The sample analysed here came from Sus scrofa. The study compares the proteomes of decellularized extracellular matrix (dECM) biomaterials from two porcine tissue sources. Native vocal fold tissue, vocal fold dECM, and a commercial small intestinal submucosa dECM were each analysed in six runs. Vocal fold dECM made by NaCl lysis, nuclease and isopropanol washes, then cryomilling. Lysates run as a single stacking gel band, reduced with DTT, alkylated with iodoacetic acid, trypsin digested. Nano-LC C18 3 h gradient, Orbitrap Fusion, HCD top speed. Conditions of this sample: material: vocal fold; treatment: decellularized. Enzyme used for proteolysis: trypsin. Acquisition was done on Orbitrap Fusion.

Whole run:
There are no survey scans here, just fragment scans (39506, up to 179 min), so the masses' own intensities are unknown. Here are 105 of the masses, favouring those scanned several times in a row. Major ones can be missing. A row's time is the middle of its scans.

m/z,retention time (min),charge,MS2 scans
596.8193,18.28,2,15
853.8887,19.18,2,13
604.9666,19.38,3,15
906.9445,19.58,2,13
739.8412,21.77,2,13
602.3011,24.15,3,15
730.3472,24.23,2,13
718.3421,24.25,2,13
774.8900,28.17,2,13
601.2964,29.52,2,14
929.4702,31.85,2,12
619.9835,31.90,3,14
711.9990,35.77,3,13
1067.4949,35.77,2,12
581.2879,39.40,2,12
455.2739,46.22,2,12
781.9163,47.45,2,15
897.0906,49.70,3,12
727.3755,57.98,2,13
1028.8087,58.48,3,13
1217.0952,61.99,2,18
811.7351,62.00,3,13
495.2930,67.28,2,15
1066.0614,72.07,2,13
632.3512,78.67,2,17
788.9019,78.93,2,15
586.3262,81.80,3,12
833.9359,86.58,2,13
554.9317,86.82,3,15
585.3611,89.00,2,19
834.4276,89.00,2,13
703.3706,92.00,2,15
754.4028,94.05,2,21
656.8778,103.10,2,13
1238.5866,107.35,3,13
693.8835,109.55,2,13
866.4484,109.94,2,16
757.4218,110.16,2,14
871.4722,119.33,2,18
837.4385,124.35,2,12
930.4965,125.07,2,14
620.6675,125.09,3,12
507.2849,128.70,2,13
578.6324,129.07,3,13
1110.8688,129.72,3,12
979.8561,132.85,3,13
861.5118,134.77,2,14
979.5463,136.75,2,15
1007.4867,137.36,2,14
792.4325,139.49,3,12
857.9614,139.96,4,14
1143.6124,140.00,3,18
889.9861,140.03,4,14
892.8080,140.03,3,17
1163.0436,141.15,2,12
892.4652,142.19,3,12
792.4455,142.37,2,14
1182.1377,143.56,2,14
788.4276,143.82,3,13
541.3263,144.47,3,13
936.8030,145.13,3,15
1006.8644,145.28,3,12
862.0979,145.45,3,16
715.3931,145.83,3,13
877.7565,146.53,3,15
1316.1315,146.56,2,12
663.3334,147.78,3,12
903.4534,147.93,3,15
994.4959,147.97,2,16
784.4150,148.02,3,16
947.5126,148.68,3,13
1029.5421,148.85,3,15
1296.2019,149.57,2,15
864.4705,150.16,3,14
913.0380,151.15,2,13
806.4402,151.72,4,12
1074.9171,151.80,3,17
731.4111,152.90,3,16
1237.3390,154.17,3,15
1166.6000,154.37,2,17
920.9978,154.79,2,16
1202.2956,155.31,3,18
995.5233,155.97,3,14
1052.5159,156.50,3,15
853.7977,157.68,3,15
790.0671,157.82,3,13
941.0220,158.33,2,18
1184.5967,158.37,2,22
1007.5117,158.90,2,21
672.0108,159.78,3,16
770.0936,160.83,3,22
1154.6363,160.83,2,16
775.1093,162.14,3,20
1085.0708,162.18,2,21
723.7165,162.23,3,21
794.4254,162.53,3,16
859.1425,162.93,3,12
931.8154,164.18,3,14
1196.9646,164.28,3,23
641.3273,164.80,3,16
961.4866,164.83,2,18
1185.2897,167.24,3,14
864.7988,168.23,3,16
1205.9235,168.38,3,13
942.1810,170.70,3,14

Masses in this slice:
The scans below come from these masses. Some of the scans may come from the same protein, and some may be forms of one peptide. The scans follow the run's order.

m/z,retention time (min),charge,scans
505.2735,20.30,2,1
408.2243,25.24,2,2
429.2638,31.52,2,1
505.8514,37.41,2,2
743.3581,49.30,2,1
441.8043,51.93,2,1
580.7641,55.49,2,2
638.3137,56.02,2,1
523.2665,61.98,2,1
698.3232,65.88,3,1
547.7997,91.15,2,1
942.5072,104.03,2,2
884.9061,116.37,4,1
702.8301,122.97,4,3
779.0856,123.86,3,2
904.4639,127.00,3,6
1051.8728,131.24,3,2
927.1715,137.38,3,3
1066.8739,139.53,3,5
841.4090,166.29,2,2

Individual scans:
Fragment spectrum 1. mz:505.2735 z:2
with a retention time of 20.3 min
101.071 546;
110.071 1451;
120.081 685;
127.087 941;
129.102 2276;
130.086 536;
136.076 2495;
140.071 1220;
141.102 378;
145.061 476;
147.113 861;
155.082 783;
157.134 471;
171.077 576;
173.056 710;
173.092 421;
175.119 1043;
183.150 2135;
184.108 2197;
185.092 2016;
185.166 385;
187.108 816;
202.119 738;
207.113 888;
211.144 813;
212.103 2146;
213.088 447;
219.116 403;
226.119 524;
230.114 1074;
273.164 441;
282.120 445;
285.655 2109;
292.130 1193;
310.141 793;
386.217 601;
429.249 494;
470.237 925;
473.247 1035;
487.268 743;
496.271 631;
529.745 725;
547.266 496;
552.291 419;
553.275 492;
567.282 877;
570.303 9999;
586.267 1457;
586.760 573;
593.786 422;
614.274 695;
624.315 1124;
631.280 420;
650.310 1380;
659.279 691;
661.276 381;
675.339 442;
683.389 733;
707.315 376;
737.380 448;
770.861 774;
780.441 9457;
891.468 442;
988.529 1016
Rank 1: QTPLPSGPGR
Estimated probability: 99%
Runners-up: none
Identified fragments:
- y(1), 175.119
- y(4), 386.217
- y(5), 473.247
- y(6), 570.303
- y(6)^2+, 285.655
- y(7), 683.389
- y(8), 780.441
- b(2), 230.114
- y(6)-18, 552.291
- y(6)-17, 553.275
- b(2)-18, 212.103
- b(2)-17, 213.088
- b(3)-17, 310.141
- a(1), 101.071
- a(2), 202.119
- p-18^2+, 496.271
- internal GP-28, 127.087
- internal SG, 145.061
- internal GP, 155.082
- internal PL-28, 183.150
- internal PS, 185.092
- internal PL, 211.144

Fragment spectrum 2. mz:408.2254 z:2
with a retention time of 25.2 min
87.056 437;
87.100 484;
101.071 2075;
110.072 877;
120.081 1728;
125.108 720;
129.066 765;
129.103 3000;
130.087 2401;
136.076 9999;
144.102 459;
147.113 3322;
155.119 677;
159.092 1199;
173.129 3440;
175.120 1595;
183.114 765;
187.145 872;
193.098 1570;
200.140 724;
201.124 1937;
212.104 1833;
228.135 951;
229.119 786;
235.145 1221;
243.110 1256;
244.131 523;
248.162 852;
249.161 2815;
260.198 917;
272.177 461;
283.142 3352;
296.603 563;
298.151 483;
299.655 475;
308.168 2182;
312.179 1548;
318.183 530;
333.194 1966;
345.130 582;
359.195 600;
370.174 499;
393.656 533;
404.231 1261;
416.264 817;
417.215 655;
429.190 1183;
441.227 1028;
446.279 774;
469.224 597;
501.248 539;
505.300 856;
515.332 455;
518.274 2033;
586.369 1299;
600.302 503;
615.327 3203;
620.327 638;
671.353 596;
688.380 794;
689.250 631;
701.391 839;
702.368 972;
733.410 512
Rank 1: LSPNAWK
Estimated probability: 98%
Runners-up: none
Identified fragments:
- y(1), 147.113
- y(2), 333.194
- y(3), 404.231
- y(4), 518.274
- y(5), 615.327
- y(5)^2+, 308.168
- b(2), 201.124
- y(1)-18, 129.103
- y(1)-17, 130.087
- y(4)-17, 501.248
- y(5)-17^2+, 299.655
- b(2)-18, 183.114
- a(2), 173.129
- internal PNA, 283.142
- internal SPNA, 370.174
- internal PNAW, 469.224
- imm N, 87.056
- imm W, 159.092

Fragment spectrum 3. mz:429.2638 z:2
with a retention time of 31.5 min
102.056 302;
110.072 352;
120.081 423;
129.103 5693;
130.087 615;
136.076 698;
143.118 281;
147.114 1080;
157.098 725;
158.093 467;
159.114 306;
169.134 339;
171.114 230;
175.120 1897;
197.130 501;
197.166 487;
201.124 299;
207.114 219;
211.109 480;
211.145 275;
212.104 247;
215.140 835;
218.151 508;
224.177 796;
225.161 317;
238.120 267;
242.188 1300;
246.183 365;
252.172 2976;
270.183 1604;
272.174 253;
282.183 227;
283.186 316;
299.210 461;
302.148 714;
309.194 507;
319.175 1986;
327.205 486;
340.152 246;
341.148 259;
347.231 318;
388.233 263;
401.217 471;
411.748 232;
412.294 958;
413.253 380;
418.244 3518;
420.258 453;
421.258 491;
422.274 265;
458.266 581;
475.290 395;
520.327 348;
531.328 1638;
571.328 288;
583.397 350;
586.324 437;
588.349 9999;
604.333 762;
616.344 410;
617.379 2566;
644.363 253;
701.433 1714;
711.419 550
Rank 1: (+27.99)-KLGLVGSR
Estimated probability: 75%
Runners-up: K(+27.99)LGLVGSR, probability 15%
Identified fragments (top candidate):
- y(1), 175.120
- y(3), 319.175
- y(4), 418.244
- y(5), 531.328
- y(6), 588.349
- y(7), 701.433
- b(1), 157.098
- b(2), 270.183
- b(3), 327.205
- y(1)-17, 158.093
- y(3)-17, 302.148
- y(4)-17, 401.217
- y(6)-17, 571.328
- b(2)-18, 252.172
- b(3)-18, 309.194
- a(1), 129.103
- a(2), 242.188
- a(3), 299.210
- p-18^2+, 420.258
- internal LG-28, 143.118
- internal LG, 171.114

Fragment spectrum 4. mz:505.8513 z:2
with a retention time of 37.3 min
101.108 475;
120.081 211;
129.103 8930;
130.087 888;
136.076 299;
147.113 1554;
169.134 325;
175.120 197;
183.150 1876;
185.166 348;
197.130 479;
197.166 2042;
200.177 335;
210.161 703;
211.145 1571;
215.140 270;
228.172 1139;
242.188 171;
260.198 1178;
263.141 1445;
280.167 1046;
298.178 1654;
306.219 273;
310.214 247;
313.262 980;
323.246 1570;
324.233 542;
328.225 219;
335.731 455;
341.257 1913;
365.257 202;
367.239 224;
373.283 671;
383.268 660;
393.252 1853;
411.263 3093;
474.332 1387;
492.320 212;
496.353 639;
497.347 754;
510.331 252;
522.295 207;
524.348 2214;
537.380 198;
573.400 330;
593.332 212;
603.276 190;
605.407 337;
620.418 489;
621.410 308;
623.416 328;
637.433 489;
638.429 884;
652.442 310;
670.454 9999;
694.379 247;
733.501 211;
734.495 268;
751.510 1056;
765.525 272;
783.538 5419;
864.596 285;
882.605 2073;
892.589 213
Rank 1: KVIPVTIIK
Estimated probability: 99%
Runners-up: none
Identified fragments:
- y(1), 147.113
- y(2), 260.198
- y(3), 373.283
- y(4), 474.332
- y(5), 573.400
- y(6), 670.454
- y(6)^2+, 335.731
- y(7), 783.538
- y(8), 882.605
- b(2), 228.172
- b(3), 341.257
- b(5), 537.380
- b(6), 638.429
- b(7), 751.510
- b(8), 864.596
- y(1)-18, 129.103
- y(1)-17, 130.087
- y(2)-18, 242.188
- y(6)-18, 652.442
- y(7)-18, 765.525
- y(7)-18^2+, 383.268
- b(2)-18, 210.161
- b(2)-17, 211.145
- b(3)-18, 323.246
- b(3)-17, 324.233
- b(6)-18, 620.418
- b(7)-18, 733.501
- a(1), 101.108
- a(2), 200.177
- a(3), 313.262
- p-17^2+, 497.347
- internal PV-28, 169.134
- internal PV, 197.130
- internal TI, 215.140
- internal PVT-18, 280.167
- internal PVT, 298.178
- internal VIP, 310.214
- internal TII, 328.225
- internal IPVT, 411.263
- internal PVTII, 524.348

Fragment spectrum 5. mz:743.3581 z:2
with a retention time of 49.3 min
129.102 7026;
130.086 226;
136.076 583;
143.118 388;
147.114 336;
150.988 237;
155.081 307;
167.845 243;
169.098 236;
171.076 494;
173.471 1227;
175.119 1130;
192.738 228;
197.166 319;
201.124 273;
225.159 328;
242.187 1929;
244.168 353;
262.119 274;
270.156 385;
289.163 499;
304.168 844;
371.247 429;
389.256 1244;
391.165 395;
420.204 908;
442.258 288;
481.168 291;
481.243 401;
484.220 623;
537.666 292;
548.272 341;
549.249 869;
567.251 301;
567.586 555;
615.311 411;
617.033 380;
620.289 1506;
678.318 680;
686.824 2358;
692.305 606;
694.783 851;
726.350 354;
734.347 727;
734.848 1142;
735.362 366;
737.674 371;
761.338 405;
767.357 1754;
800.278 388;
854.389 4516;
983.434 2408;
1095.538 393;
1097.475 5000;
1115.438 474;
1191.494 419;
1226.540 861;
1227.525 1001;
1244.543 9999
Rank 1: LKFNESFAEMNR
Estimated probability: 99%
Runners-up: none
Identified fragments:
- y(1), 175.119
- y(2), 289.163
- y(3), 420.204
- y(4), 549.249
- y(5), 620.289
- y(6), 767.357
- y(7), 854.389
- y(8), 983.434
- y(9), 1097.475
- y(10), 1244.543
- y(11)^2+, 686.824
- b(2), 242.187
- b(3), 389.256
- y(10)-18, 1226.540
- y(10)-17, 1227.525
- y(11)-17^2+, 678.318
- b(2)-17, 225.159
- b(3)-18, 371.247
- b(5)-17, 615.311
- p-17^2+, 734.848
- internal FN, 262.119
- internal FNE, 391.165

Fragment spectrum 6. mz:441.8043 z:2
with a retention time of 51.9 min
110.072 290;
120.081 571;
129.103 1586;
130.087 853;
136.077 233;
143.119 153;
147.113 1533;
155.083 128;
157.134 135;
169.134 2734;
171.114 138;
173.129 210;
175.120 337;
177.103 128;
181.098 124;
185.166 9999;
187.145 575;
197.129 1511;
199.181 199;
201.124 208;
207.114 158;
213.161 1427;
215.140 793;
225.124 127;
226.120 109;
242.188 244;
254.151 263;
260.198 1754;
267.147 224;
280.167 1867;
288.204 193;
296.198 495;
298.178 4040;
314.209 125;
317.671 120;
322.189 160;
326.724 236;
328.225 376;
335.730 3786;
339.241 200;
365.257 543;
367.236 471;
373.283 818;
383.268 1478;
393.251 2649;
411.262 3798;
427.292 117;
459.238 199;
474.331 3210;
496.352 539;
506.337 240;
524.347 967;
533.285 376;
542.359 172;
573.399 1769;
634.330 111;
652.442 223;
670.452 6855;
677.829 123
Compared with scan 4, the neutral mass is about 128.09 Da lighter. Shared peaks include that scan's y(1), y(2), y(3), y(4), y(5), y(6) and y(6)^2+. Moved by the same mass: scan 4's b(3) to 213.161 (b(2) here).
Rank 1: VIPVTIIK
Estimated probability: 99%
Runners-up: none
Identified fragments:
- y(1), 147.113
- y(2), 260.198
- y(3), 373.283
- y(4), 474.331
- y(5), 573.399
- y(6), 670.452
- y(6)^2+, 335.730
- b(2), 213.161
- y(1)-18, 129.103
- y(1)-17, 130.087
- y(2)-18, 242.188
- y(6)-18, 652.442
- y(6)-18^2+, 326.724
- y(7)-18^2+, 383.268
- a(2), 185.166
- internal PV-28, 169.134
- internal VT-28, 173.129
- internal TI-28, 187.145
- internal PV, 197.129
- internal VT, 201.124
- internal TI, 215.140
- internal PVT-18, 280.167
- internal VTI-18, 296.198
- internal PVT, 298.178
- internal VTI, 314.209
- internal TII, 328.225
- internal IPVT, 411.262
- internal VTII, 427.292
- internal PVTII, 524.347

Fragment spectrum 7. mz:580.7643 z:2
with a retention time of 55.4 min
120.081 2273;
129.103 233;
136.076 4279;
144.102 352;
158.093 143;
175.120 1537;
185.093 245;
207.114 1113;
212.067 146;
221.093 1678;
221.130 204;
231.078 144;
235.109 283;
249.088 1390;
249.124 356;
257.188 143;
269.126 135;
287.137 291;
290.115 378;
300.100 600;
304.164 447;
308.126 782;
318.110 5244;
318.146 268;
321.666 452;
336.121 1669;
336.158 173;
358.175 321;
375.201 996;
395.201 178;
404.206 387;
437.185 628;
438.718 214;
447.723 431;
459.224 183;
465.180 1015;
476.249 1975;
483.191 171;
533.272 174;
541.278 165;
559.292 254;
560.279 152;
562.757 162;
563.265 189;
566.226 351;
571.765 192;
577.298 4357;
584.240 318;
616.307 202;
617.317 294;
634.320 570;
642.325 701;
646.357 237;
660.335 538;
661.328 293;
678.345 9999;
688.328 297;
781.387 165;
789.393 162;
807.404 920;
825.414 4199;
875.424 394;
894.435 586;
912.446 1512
Rank 1: (+27.99)-GYSFTTTAER
Estimated probability: 90%
Runners-up: none
Identified fragments:
- y(1), 175.120
- y(2), 304.164
- y(3), 375.201
- y(4), 476.249
- y(5), 577.298
- y(6), 678.345
- y(7), 825.414
- y(8), 912.446
- b(2), 249.088
- b(3), 336.121
- b(4), 483.191
- b(5), 584.240
- y(1)-17, 158.093
- y(2)-17, 287.137
- y(3)-17, 358.175
- y(4)-17, 459.224
- y(5)-18, 559.292
- y(6)-18, 660.335
- y(7)-18, 807.404
- y(7)-18^2+, 404.206
- y(8)-18, 894.435
- y(8)-18^2+, 447.723
- b(2)-18, 231.078
- b(3)-18, 318.110
- b(4)-18, 465.180
- b(5)-18, 566.226
- a(2), 221.093
- a(3), 308.126
- p-18^2+, 571.765
- internal SF-28, 207.114
- internal FT-28, 221.130
- internal SF, 235.109
- internal FT, 249.124
- internal SFT-18, 318.146
- internal SFT, 336.158
- imm F, 120.081
- imm Y, 136.076

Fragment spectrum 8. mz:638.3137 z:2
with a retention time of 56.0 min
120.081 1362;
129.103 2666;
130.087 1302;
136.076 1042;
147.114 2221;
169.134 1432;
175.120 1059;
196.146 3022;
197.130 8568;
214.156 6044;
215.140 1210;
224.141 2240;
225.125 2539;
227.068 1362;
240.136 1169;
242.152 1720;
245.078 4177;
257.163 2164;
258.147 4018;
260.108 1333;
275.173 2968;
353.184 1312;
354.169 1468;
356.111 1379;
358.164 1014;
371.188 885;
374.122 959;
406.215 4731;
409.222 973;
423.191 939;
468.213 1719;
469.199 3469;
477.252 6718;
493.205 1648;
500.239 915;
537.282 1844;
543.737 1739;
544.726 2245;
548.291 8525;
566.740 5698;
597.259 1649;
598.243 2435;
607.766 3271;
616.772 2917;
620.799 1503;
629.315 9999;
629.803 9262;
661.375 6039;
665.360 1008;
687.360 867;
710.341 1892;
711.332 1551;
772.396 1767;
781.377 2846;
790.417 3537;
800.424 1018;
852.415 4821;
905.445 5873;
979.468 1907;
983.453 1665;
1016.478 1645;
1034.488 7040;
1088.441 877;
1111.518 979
Rank 1: QLEDELAAMQK
Estimated probability: 99%
Runners-up: none
Identified fragments:
- y(1), 147.114
- y(2), 275.173
- y(3), 406.215
- y(4), 477.252
- y(5), 548.291
- y(6), 661.375
- y(7), 790.417
- y(8), 905.445
- y(9), 1034.488
- b(2), 242.152
- y(1)-18, 129.103
- y(1)-17, 130.087
- y(2)-18, 257.163
- y(2)-17, 258.147
- y(9)-18, 1016.478
- b(2)-18, 224.141
- b(2)-17, 225.125
- b(3)-18, 353.184
- b(3)-17, 354.169
- b(4)-18, 468.213
- b(4)-17, 469.199
- b(5)-18, 597.259
- b(5)-17, 598.243
- b(6)-18, 710.341
- b(7)-18, 781.377
- b(8)-18, 852.415
- b(9)-18, 983.453
- b(10)-18, 1111.518
- a(2), 214.156
- p-18^2+, 629.315
- p-17^2+, 629.803
- internal ED-18, 227.068
- internal ED, 245.078
- internal MQ, 260.108
- internal EDE-18, 356.111
- internal LED, 358.164
- internal EDE, 374.122

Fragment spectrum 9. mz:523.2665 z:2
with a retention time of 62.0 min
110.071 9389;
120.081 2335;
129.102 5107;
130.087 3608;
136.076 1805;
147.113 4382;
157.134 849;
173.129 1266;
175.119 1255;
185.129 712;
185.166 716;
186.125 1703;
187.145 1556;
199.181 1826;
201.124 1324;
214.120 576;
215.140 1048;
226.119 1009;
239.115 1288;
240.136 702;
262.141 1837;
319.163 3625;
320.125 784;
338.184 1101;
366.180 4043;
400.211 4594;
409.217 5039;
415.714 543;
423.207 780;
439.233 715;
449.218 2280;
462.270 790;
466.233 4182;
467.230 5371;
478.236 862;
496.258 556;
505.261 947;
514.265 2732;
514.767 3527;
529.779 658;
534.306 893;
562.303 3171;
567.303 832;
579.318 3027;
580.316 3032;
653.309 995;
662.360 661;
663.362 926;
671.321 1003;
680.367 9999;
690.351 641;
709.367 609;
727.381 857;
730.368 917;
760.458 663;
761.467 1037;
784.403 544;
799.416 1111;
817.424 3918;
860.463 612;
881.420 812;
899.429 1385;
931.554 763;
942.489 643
Rank 1: (+27.99)-SIHTLFGDK
Estimated probability: 80%
Runners-up: S(+27.99)IHTLFGDK, probability 5%
Identified fragments (top candidate):
- y(1), 147.113
- y(2), 262.141
- y(3), 319.163
- y(4), 466.233
- y(5), 579.318
- y(6), 680.367
- y(7), 817.424
- y(7)^2+, 409.217
- b(3), 366.180
- b(4), 467.230
- b(5), 580.316
- b(6), 727.381
- b(7), 784.403
- b(8), 899.429
- y(1)-18, 129.102
- y(1)-17, 130.087
- y(6)-18, 662.360
- y(7)-18, 799.416
- y(7)-18^2+, 400.211
- b(4)-18, 449.218
- b(5)-18, 562.303
- b(6)-18, 709.367
- b(8)-18, 881.420
- a(2), 201.124
- a(3), 338.184
- a(4), 439.233
- p-18^2+, 514.265
- internal TL-28, 187.145
- internal TL, 215.140
- internal HT, 239.115
- internal FGD, 320.125
- imm H, 110.071
- imm F, 120.081
- p-18^2+ isotope, 514.767

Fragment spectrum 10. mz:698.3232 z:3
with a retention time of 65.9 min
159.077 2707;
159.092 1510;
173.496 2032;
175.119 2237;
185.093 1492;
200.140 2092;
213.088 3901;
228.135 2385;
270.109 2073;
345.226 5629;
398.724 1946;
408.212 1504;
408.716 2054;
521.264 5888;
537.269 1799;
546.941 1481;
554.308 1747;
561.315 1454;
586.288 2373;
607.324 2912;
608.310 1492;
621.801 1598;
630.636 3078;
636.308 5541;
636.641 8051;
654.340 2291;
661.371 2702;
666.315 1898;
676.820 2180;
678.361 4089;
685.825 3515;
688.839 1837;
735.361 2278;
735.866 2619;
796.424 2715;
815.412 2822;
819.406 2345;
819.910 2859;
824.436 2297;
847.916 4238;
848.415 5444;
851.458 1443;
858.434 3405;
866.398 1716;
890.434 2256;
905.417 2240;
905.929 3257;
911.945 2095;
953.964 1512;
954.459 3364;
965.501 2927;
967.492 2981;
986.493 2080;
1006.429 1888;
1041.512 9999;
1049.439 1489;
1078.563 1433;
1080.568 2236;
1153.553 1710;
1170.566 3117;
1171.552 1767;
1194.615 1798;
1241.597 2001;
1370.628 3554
Rank 1: DAPDGPAVEAEPEHAFDGLR
Estimated probability: 99%
Runners-up: none
Identified fragments:
- y(1), 175.119
- y(3), 345.226
- y(5), 607.324
- y(6), 678.361
- y(7), 815.412
- y(7)^2+, 408.212
- y(9), 1041.512
- y(9)^2+, 521.264
- y(10), 1170.566
- y(11), 1241.597
- y(12), 1370.628
- y(12)^2+, 685.825
- y(13)^2+, 735.361
- y(15)^2+, 819.406
- y(16)^2+, 847.916
- y(17)^2+, 905.417
- y(18)^2+, 953.964
- y(18)^3+, 636.308
- y(10)-17, 1153.553
- y(12)-18^2+, 676.820
- a(2), 159.077
- internal PDG, 270.109
- internal PDGPAV, 537.269
- y(18)^3+ isotope, 636.641
- y(13)^2+ isotope, 735.866
- y(15)^2+ isotope, 819.910
- y(16)^2+ isotope, 848.415
- y(18)^2+ isotope, 954.459

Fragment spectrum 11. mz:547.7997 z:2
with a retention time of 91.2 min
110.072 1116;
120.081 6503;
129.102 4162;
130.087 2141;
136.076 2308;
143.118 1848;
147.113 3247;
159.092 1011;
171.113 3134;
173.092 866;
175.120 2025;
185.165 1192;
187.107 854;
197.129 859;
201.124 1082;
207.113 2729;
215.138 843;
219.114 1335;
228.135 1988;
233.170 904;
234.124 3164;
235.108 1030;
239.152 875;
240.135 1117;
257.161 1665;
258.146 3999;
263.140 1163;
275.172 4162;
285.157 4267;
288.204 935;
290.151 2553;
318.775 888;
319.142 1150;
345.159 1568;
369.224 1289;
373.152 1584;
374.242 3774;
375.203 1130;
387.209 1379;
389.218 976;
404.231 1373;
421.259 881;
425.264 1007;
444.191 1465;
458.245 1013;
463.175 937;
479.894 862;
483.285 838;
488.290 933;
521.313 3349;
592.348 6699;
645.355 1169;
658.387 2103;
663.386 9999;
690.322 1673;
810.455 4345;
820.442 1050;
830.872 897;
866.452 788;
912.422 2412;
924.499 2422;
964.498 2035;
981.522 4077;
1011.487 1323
Rank 1: LGNFAAFVQK
Estimated probability: 99%
Runners-up: none
Identified fragments:
- y(1), 147.113
- y(2), 275.172
- y(3), 374.242
- y(4), 521.313
- y(5), 592.348
- y(6), 663.386
- y(7), 810.455
- y(8), 924.499
- y(9), 981.522
- b(2), 171.113
- b(3), 285.157
- b(8), 820.442
- y(1)-18, 129.102
- y(1)-17, 130.087
- y(2)-17, 258.146
- y(9)-17, 964.498
- a(2), 143.118
- a(3), 257.161
- internal FA, 219.114
- internal VQ, 228.135
- internal FAA, 290.151
- internal GNF, 319.142
- internal FVQ, 375.203
- internal AAFV, 389.218
- imm F, 120.081

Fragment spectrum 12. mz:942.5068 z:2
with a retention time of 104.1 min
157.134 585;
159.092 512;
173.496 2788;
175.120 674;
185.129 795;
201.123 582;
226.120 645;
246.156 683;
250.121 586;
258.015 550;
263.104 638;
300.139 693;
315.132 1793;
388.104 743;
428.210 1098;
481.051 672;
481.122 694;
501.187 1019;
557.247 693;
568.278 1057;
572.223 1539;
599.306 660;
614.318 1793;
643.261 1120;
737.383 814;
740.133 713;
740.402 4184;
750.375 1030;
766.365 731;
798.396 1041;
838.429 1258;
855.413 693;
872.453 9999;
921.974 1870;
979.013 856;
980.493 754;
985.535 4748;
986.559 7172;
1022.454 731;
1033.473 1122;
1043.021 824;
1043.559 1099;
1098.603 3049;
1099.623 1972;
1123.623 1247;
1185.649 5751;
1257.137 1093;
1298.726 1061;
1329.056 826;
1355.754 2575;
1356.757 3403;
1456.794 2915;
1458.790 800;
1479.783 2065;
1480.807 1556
Rank 1: ADQLTGLSLLPLSEEAAR
Estimated probability: 99%
Runners-up: none
Identified fragments:
- y(1), 175.120
- y(2), 246.156
- y(8), 872.453
- y(9), 985.535
- y(10), 1098.603
- y(11), 1185.649
- y(12), 1298.726
- y(13), 1355.754
- y(14), 1456.794
- b(3), 315.132
- b(4), 428.210
- y(8)-17, 855.413
- b(6)-18, 568.278
- y(13) isotope, 1356.757

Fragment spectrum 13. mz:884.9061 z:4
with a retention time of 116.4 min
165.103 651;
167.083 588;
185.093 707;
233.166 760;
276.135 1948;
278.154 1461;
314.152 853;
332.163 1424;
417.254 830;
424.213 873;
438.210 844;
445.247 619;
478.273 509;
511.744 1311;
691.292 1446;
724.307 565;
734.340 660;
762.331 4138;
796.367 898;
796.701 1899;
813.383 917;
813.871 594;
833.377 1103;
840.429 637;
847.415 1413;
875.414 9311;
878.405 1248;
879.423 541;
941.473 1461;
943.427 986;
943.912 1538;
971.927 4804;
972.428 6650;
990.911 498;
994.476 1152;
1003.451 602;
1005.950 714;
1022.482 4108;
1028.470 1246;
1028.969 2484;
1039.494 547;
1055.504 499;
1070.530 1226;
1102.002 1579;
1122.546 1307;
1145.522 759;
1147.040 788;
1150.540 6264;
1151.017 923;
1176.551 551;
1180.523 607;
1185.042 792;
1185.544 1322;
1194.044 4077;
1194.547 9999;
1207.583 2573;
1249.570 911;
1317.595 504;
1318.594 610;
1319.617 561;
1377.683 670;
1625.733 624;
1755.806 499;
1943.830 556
Rank 1: FRC(+58.01)PEALFQPSFLGMESC(+58.01)GIHETTFNSIMK
Estimated probability: 99%
Runners-up: none
Identified fragments:
- y(2), 278.154
- y(4), 478.273
- y(7), 840.429
- y(8), 941.473
- y(9), 1070.530
- y(10), 1207.583
- y(12), 1377.683
- y(14), 1625.733
- y(14)^2+, 813.383
- y(16)^2+, 943.427
- y(17)^2+, 971.927
- y(18)^2+, 1028.470
- y(19)^2+, 1102.002
- y(20)^2+, 1145.522
- y(21)^2+, 1194.044
- y(21)^3+, 796.367
- b(5), 691.292
- b(6), 762.331
- b(7), 875.414
- b(7)^2+, 438.210
- b(8), 1022.482
- b(8)^2+, 511.744
- b(9), 1150.540
- y(21)-18^2+, 1185.042
- y(21)-17^2+, 1185.544
- y(22)-17^2+, 1249.570
- b(11)-17, 1317.595
- a(7), 847.415
- a(9), 1122.546
- internal PS-18, 167.083
- internal PS, 185.093
- internal FQ, 276.135
- internal PSF-18, 314.152
- internal PSF, 332.163
- internal PSFL, 445.247
- y(21)^3+ isotope, 796.701
- y(17)^2+ isotope, 972.428
- y(18)^2+ isotope, 1028.969
- y(21)^2+ isotope, 1194.547
- b(11)-17 isotope, 1318.594

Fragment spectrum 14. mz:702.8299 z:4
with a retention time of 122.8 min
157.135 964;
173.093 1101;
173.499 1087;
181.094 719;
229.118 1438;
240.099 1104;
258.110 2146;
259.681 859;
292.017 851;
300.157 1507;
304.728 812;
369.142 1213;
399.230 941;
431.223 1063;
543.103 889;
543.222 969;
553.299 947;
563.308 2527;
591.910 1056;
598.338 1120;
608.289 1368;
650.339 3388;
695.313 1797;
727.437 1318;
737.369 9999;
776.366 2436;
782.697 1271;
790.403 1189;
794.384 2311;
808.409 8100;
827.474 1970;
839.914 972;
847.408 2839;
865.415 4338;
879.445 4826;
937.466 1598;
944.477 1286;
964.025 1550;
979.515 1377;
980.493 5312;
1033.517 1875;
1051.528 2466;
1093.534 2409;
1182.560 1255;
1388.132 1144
Rank 1: EKLC(+58.01)YVALDFEQEMATAASSSSLEK
Estimated probability: 99%
Runners-up: none
Identified fragments:
- y(5), 563.308
- y(6), 650.339
- y(7), 737.369
- y(8), 808.409
- y(9), 879.445
- y(10), 980.493
- y(11), 1051.528
- y(12), 1182.560
- b(5), 695.313
- b(6), 794.384
- b(7), 865.415
- b(9), 1093.534
- y(8)-18, 790.403
- y(9)-18^2+, 431.223
- y(11)-18, 1033.517
- b(4)-17^2+, 258.110
- b(6)-18, 776.366
- b(7)-18, 847.408
- internal AT, 173.093
- internal LD, 229.118
- internal ALD, 300.157

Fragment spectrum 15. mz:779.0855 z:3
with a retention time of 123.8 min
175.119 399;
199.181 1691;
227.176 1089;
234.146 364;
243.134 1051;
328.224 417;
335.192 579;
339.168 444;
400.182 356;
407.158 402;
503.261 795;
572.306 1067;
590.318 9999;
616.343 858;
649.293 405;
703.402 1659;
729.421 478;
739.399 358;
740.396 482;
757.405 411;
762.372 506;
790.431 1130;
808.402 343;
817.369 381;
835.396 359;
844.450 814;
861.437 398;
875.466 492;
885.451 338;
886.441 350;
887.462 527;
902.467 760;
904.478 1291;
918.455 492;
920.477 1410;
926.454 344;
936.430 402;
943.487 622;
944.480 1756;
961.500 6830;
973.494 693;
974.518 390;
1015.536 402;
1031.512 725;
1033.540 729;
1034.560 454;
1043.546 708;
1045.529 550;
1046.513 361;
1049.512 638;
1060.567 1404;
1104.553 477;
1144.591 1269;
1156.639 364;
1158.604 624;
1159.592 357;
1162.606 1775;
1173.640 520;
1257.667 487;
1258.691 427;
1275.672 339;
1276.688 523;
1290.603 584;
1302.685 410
Rank 1: ILTSVDQYLELVGNSLPGTTSK
Estimated probability: 99%
Runners-up: none
Identified fragments:
- y(2), 234.146
- y(3), 335.192
- y(6), 590.318
- y(7), 703.402
- y(8), 790.431
- y(9), 904.478
- y(10), 961.500
- y(11), 1060.567
- y(12), 1173.640
- y(13), 1302.685
- b(2), 227.176
- b(3), 328.224
- b(7), 757.405
- b(8), 920.477
- b(10), 1162.606
- b(11), 1275.672
- y(6)-18, 572.306
- y(9)-17, 887.462
- y(10)-18, 943.487
- y(10)-17, 944.480
- y(11)-17, 1043.546
- y(12)-17, 1156.639
- y(20)-17^2+, 1046.513
- b(7)-18, 739.399
- b(7)-17, 740.396
- b(8)-18, 902.467
- b(9)-18, 1015.536
- b(10)-18, 1144.591
- b(11)-18, 1257.667
- a(2), 199.181
- a(7), 729.421
- internal DQY, 407.158
Probably co-isolated: LETDISQMQGEMEDILQEAR/3 at m/z 779.36, with y(1) 175.119, b(2) 243.134, y(4) 503.261, y(5) 616.343, y(7) 844.450, y(8) 973.494, y(11) 1290.603

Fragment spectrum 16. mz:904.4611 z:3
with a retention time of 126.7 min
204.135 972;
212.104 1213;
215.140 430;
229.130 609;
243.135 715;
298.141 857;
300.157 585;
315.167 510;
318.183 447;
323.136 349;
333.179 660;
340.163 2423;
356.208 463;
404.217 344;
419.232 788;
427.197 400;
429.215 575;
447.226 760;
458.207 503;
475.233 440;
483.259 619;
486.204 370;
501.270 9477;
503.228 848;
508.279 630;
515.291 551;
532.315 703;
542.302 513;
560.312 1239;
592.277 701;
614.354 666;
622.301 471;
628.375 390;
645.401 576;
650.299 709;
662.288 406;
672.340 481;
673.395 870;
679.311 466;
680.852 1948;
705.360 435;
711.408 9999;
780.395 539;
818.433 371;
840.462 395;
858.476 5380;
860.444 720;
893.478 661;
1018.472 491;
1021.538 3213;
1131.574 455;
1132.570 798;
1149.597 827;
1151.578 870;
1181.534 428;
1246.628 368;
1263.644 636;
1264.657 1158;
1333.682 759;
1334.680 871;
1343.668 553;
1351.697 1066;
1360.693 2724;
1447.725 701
Rank 1: LEGFLLGYGSNLSPNQYFPLPAEGK
Estimated probability: 99%
Runners-up: none
Identified fragments:
- y(2), 204.135
- y(3), 333.179
- y(4), 404.217
- y(5), 501.270
- y(6), 614.354
- y(7), 711.408
- y(7)^2+, 356.208
- y(8), 858.476
- y(9), 1021.538
- y(10), 1149.597
- y(11), 1263.644
- y(12), 1360.693
- y(12)^2+, 680.852
- y(13), 1447.725
- b(2), 243.135
- b(3), 300.157
- b(4), 447.226
- b(5), 560.312
- b(6), 673.395
- b(8), 893.478
- b(11), 1151.578
- b(12), 1264.657
- b(13), 1351.697
- y(3)-18, 315.167
- y(5)-18, 483.259
- y(8)-18, 840.462
- y(10)-17, 1132.570
- y(12)-17, 1343.668
- y(12)-17^2+, 672.340
- b(4)-18, 429.215
- b(5)-18, 542.302
- b(13)-18, 1333.682
- b(13)-17, 1334.680
- a(2), 215.140
- a(4), 419.232
- a(5), 532.315
- a(6), 645.401
- internal PN, 212.104
- internal PAE, 298.141
- internal GFL, 318.183
- internal PNQ, 340.163
- internal SPNQ, 427.197
- internal PNQY, 503.228
- internal PLPAE, 508.279
- internal PNQYF, 650.299

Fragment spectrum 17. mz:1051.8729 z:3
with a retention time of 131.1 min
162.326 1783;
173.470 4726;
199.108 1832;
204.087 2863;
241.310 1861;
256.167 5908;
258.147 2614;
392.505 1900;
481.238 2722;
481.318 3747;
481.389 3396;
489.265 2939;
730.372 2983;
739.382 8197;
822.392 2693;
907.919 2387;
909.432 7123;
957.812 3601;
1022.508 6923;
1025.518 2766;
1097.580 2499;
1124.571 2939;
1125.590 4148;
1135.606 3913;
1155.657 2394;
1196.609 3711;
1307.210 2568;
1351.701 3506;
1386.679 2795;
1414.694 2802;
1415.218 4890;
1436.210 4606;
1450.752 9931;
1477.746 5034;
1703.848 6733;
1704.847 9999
Rank 1: AALAGGTTMIIDHVVPEPGTSLLSAFDQWR
Estimated probability: 90%
Runners-up: none
Identified fragments:
- y(3), 489.265
- y(6), 822.392
- y(7), 909.432
- y(8), 1022.508
- y(9), 1135.606
- y(13), 1477.746
- y(13)^2+, 739.382
- y(15), 1703.848
- b(3), 256.167
- b(14), 1351.701
- b(15), 1450.752
- y(13)-18^2+, 730.372
- b(12)-18, 1097.580
- y(15) isotope, 1704.847

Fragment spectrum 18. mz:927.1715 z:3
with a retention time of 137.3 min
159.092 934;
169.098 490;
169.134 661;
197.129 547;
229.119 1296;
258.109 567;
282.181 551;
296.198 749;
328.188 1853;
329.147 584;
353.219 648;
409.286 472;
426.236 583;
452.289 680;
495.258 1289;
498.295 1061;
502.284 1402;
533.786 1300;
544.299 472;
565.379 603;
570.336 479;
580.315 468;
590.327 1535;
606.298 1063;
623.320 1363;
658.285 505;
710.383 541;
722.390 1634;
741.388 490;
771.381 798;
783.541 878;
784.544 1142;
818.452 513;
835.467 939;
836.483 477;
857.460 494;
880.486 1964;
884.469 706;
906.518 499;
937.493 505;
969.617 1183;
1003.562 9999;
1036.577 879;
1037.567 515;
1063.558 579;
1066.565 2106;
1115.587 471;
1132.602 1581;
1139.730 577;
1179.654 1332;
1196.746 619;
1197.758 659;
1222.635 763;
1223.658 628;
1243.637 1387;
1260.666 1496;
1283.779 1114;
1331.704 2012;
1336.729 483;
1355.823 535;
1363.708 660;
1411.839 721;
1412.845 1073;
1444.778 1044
Rank 1: GVPVVIDADGLWLIAQEPALVQGYQK
Estimated probability: 99%
Runners-up: none
Identified fragments:
- y(4), 495.258
- y(5), 623.320
- y(6), 722.390
- y(7), 835.467
- y(8), 906.518
- y(9), 1003.562
- y(9)^2+, 502.284
- y(10), 1132.602
- y(11), 1260.666
- y(12), 1331.704
- y(13), 1444.778
- b(4), 353.219
- b(5), 452.289
- b(6), 565.379
- b(11), 1036.577
- b(12), 1222.635
- y(5)-17, 606.298
- y(7)-17, 818.452
- y(10)-17, 1115.587
- y(11)-17, 1243.637
- internal PA, 169.098
- internal VP-28, 169.134
- internal VP, 197.129
- internal ID, 229.119
- internal QE, 258.109
- internal PAL, 282.181
- internal VPV, 296.198
- internal VID, 328.188
- internal AQE, 329.147
- internal PVVI, 409.286
- imm W, 159.092

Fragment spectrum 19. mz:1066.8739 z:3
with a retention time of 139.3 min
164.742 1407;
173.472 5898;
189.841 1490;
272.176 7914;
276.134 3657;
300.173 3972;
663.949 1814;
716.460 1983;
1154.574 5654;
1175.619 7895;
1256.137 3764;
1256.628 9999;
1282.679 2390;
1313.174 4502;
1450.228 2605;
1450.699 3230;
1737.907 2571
Rank 1: WIFQLC(+58.01)PATETIVENLKPDTVYEFGVK
Estimated probability: 60%
Runners-up: none
Identified fragments:
- y(10), 1154.574
- y(11), 1282.679
- y(15), 1737.907
- y(21)^2+, 1175.619
- y(22)^2+, 1256.137
- y(25)^2+, 1450.228
- b(2), 300.173
- a(2), 272.176
- internal FQ, 276.134
- y(22)^2+ isotope, 1256.628

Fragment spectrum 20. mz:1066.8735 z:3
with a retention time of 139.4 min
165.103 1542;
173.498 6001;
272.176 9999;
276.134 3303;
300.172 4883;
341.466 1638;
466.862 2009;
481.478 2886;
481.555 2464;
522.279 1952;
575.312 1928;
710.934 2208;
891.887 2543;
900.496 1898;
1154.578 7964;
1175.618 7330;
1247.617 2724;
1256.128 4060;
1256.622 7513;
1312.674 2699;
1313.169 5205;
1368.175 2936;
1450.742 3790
Rank 1: WIFQLC(+58.01)PATETIVENLKPDTVYEFGVK
Estimated probability: 60%
Runners-up: none
Identified fragments:
- y(10), 1154.578
- y(21)^2+, 1175.618
- y(22)^2+, 1256.128
- y(23)^2+, 1312.674
- b(2), 300.172
- y(22)-17^2+, 1247.617
- y(24)-17^2+, 1368.175
- a(2), 272.176
- internal FQ, 276.134
- y(22)^2+ isotope, 1256.622
- y(23)^2+ isotope, 1313.169

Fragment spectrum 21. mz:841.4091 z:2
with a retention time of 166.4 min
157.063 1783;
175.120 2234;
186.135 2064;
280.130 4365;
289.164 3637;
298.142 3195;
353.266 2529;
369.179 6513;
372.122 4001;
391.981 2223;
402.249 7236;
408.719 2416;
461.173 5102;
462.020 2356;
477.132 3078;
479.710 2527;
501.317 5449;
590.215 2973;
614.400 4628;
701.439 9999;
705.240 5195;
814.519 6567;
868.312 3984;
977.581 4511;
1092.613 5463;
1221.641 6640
Rank 1: (+27.99)-LSC(+58.01)AEDYLSLVLNR
Estimated probability: 90%
Runners-up: none
Identified fragments:
- y(1), 175.120
- y(2), 289.164
- y(3), 402.249
- y(4), 501.317
- y(5), 614.400
- y(6), 701.439
- y(7), 814.519
- y(8), 977.581
- y(9), 1092.613
- y(10), 1221.641
- b(4), 461.173
- b(5), 590.215
- b(6), 705.240
- b(7), 868.312
- b(3)-18, 372.122
- internal C(+58.01)AED, 477.132

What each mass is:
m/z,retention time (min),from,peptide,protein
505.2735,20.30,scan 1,QTPLPSGPGR,ABI3BP
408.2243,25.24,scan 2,LSPNAWK,DECR
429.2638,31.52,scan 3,(+27.99)-KLGLVGSR (site uncertain),ALB
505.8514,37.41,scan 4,KVIPVTIIK,ABI3BP
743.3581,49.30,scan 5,LKFNESFAEMNR,COX4I1
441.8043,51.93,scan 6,VIPVTIIK,ABI3BP
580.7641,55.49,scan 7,(+27.99)-GYSFTTTAER,ACTB
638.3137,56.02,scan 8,QLEDELAAMQK,TPM3
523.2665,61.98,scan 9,(+27.99)-SIHTLFGDK (site uncertain),ALB
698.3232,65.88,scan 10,DAPDGPAVEAEPEHAFDGLR,PLEC
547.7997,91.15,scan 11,LGNFAAFVQK,ALB
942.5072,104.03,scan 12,ADQLTGLSLLPLSEEAAR,PLEC
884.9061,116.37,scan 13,FRC(+58.01)PEALFQPSFLGMESC(+58.01)GIHETTFNSIMK,ACTB
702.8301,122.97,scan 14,EKLC(+58.01)YVALDFEQEMATAASSSSLEK,ACTB
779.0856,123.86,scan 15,ILTSVDQYLELVGNSLPGTTSK,Protein Niban 2 (A0A480IMC0)
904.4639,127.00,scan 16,LEGFLLGYGSNLSPNQYFPLPAEGK,ABI3BP
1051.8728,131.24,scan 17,AALAGGTTMIIDHVVPEPGTSLLSAFDQWR,DPYSL2
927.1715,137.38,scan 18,GVPVVIDADGLWLIAQEPALVQGYQK,NAXD
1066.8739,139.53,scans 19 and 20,WIFQLC(+58.01)PATETIVENLKPDTVYEFGVK (uncertain),"ABI3BP, if the peptide is right"
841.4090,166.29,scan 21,(+27.99)-LSC(+58.01)AEDYLSLVLNR,ALB

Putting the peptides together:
- Scans 1, 4, 6 and 16: 4 peptides of ABI family member 3 binding protein (ABI3BP, A0A8D1C1Z1). These scans cover residues 56-80, 240-248 and 1269-1278 of its 1668 residues. Scans 19 and 20 may belong here too.
- Scans 3, 9, 11 and 21: 4 peptides of Albumin (ALB, P08835). These scans cover residues 89-97, 452-459, 469-482 and 571-580 of its 607 residues.
- Scans 7, 13 and 14: 3 peptides of Actin, cytoplasmic 1 (ACTB, Q6QAQ1). These scans cover residues 197-206, 214-238 and 255-284 of its 375 residues.
- Scans 10 and 12: 2 peptides of Plectin (PLEC, A0A8D0TKH2). These scans cover residues 2623-2642 and 3193-3210 of its 4539 residues.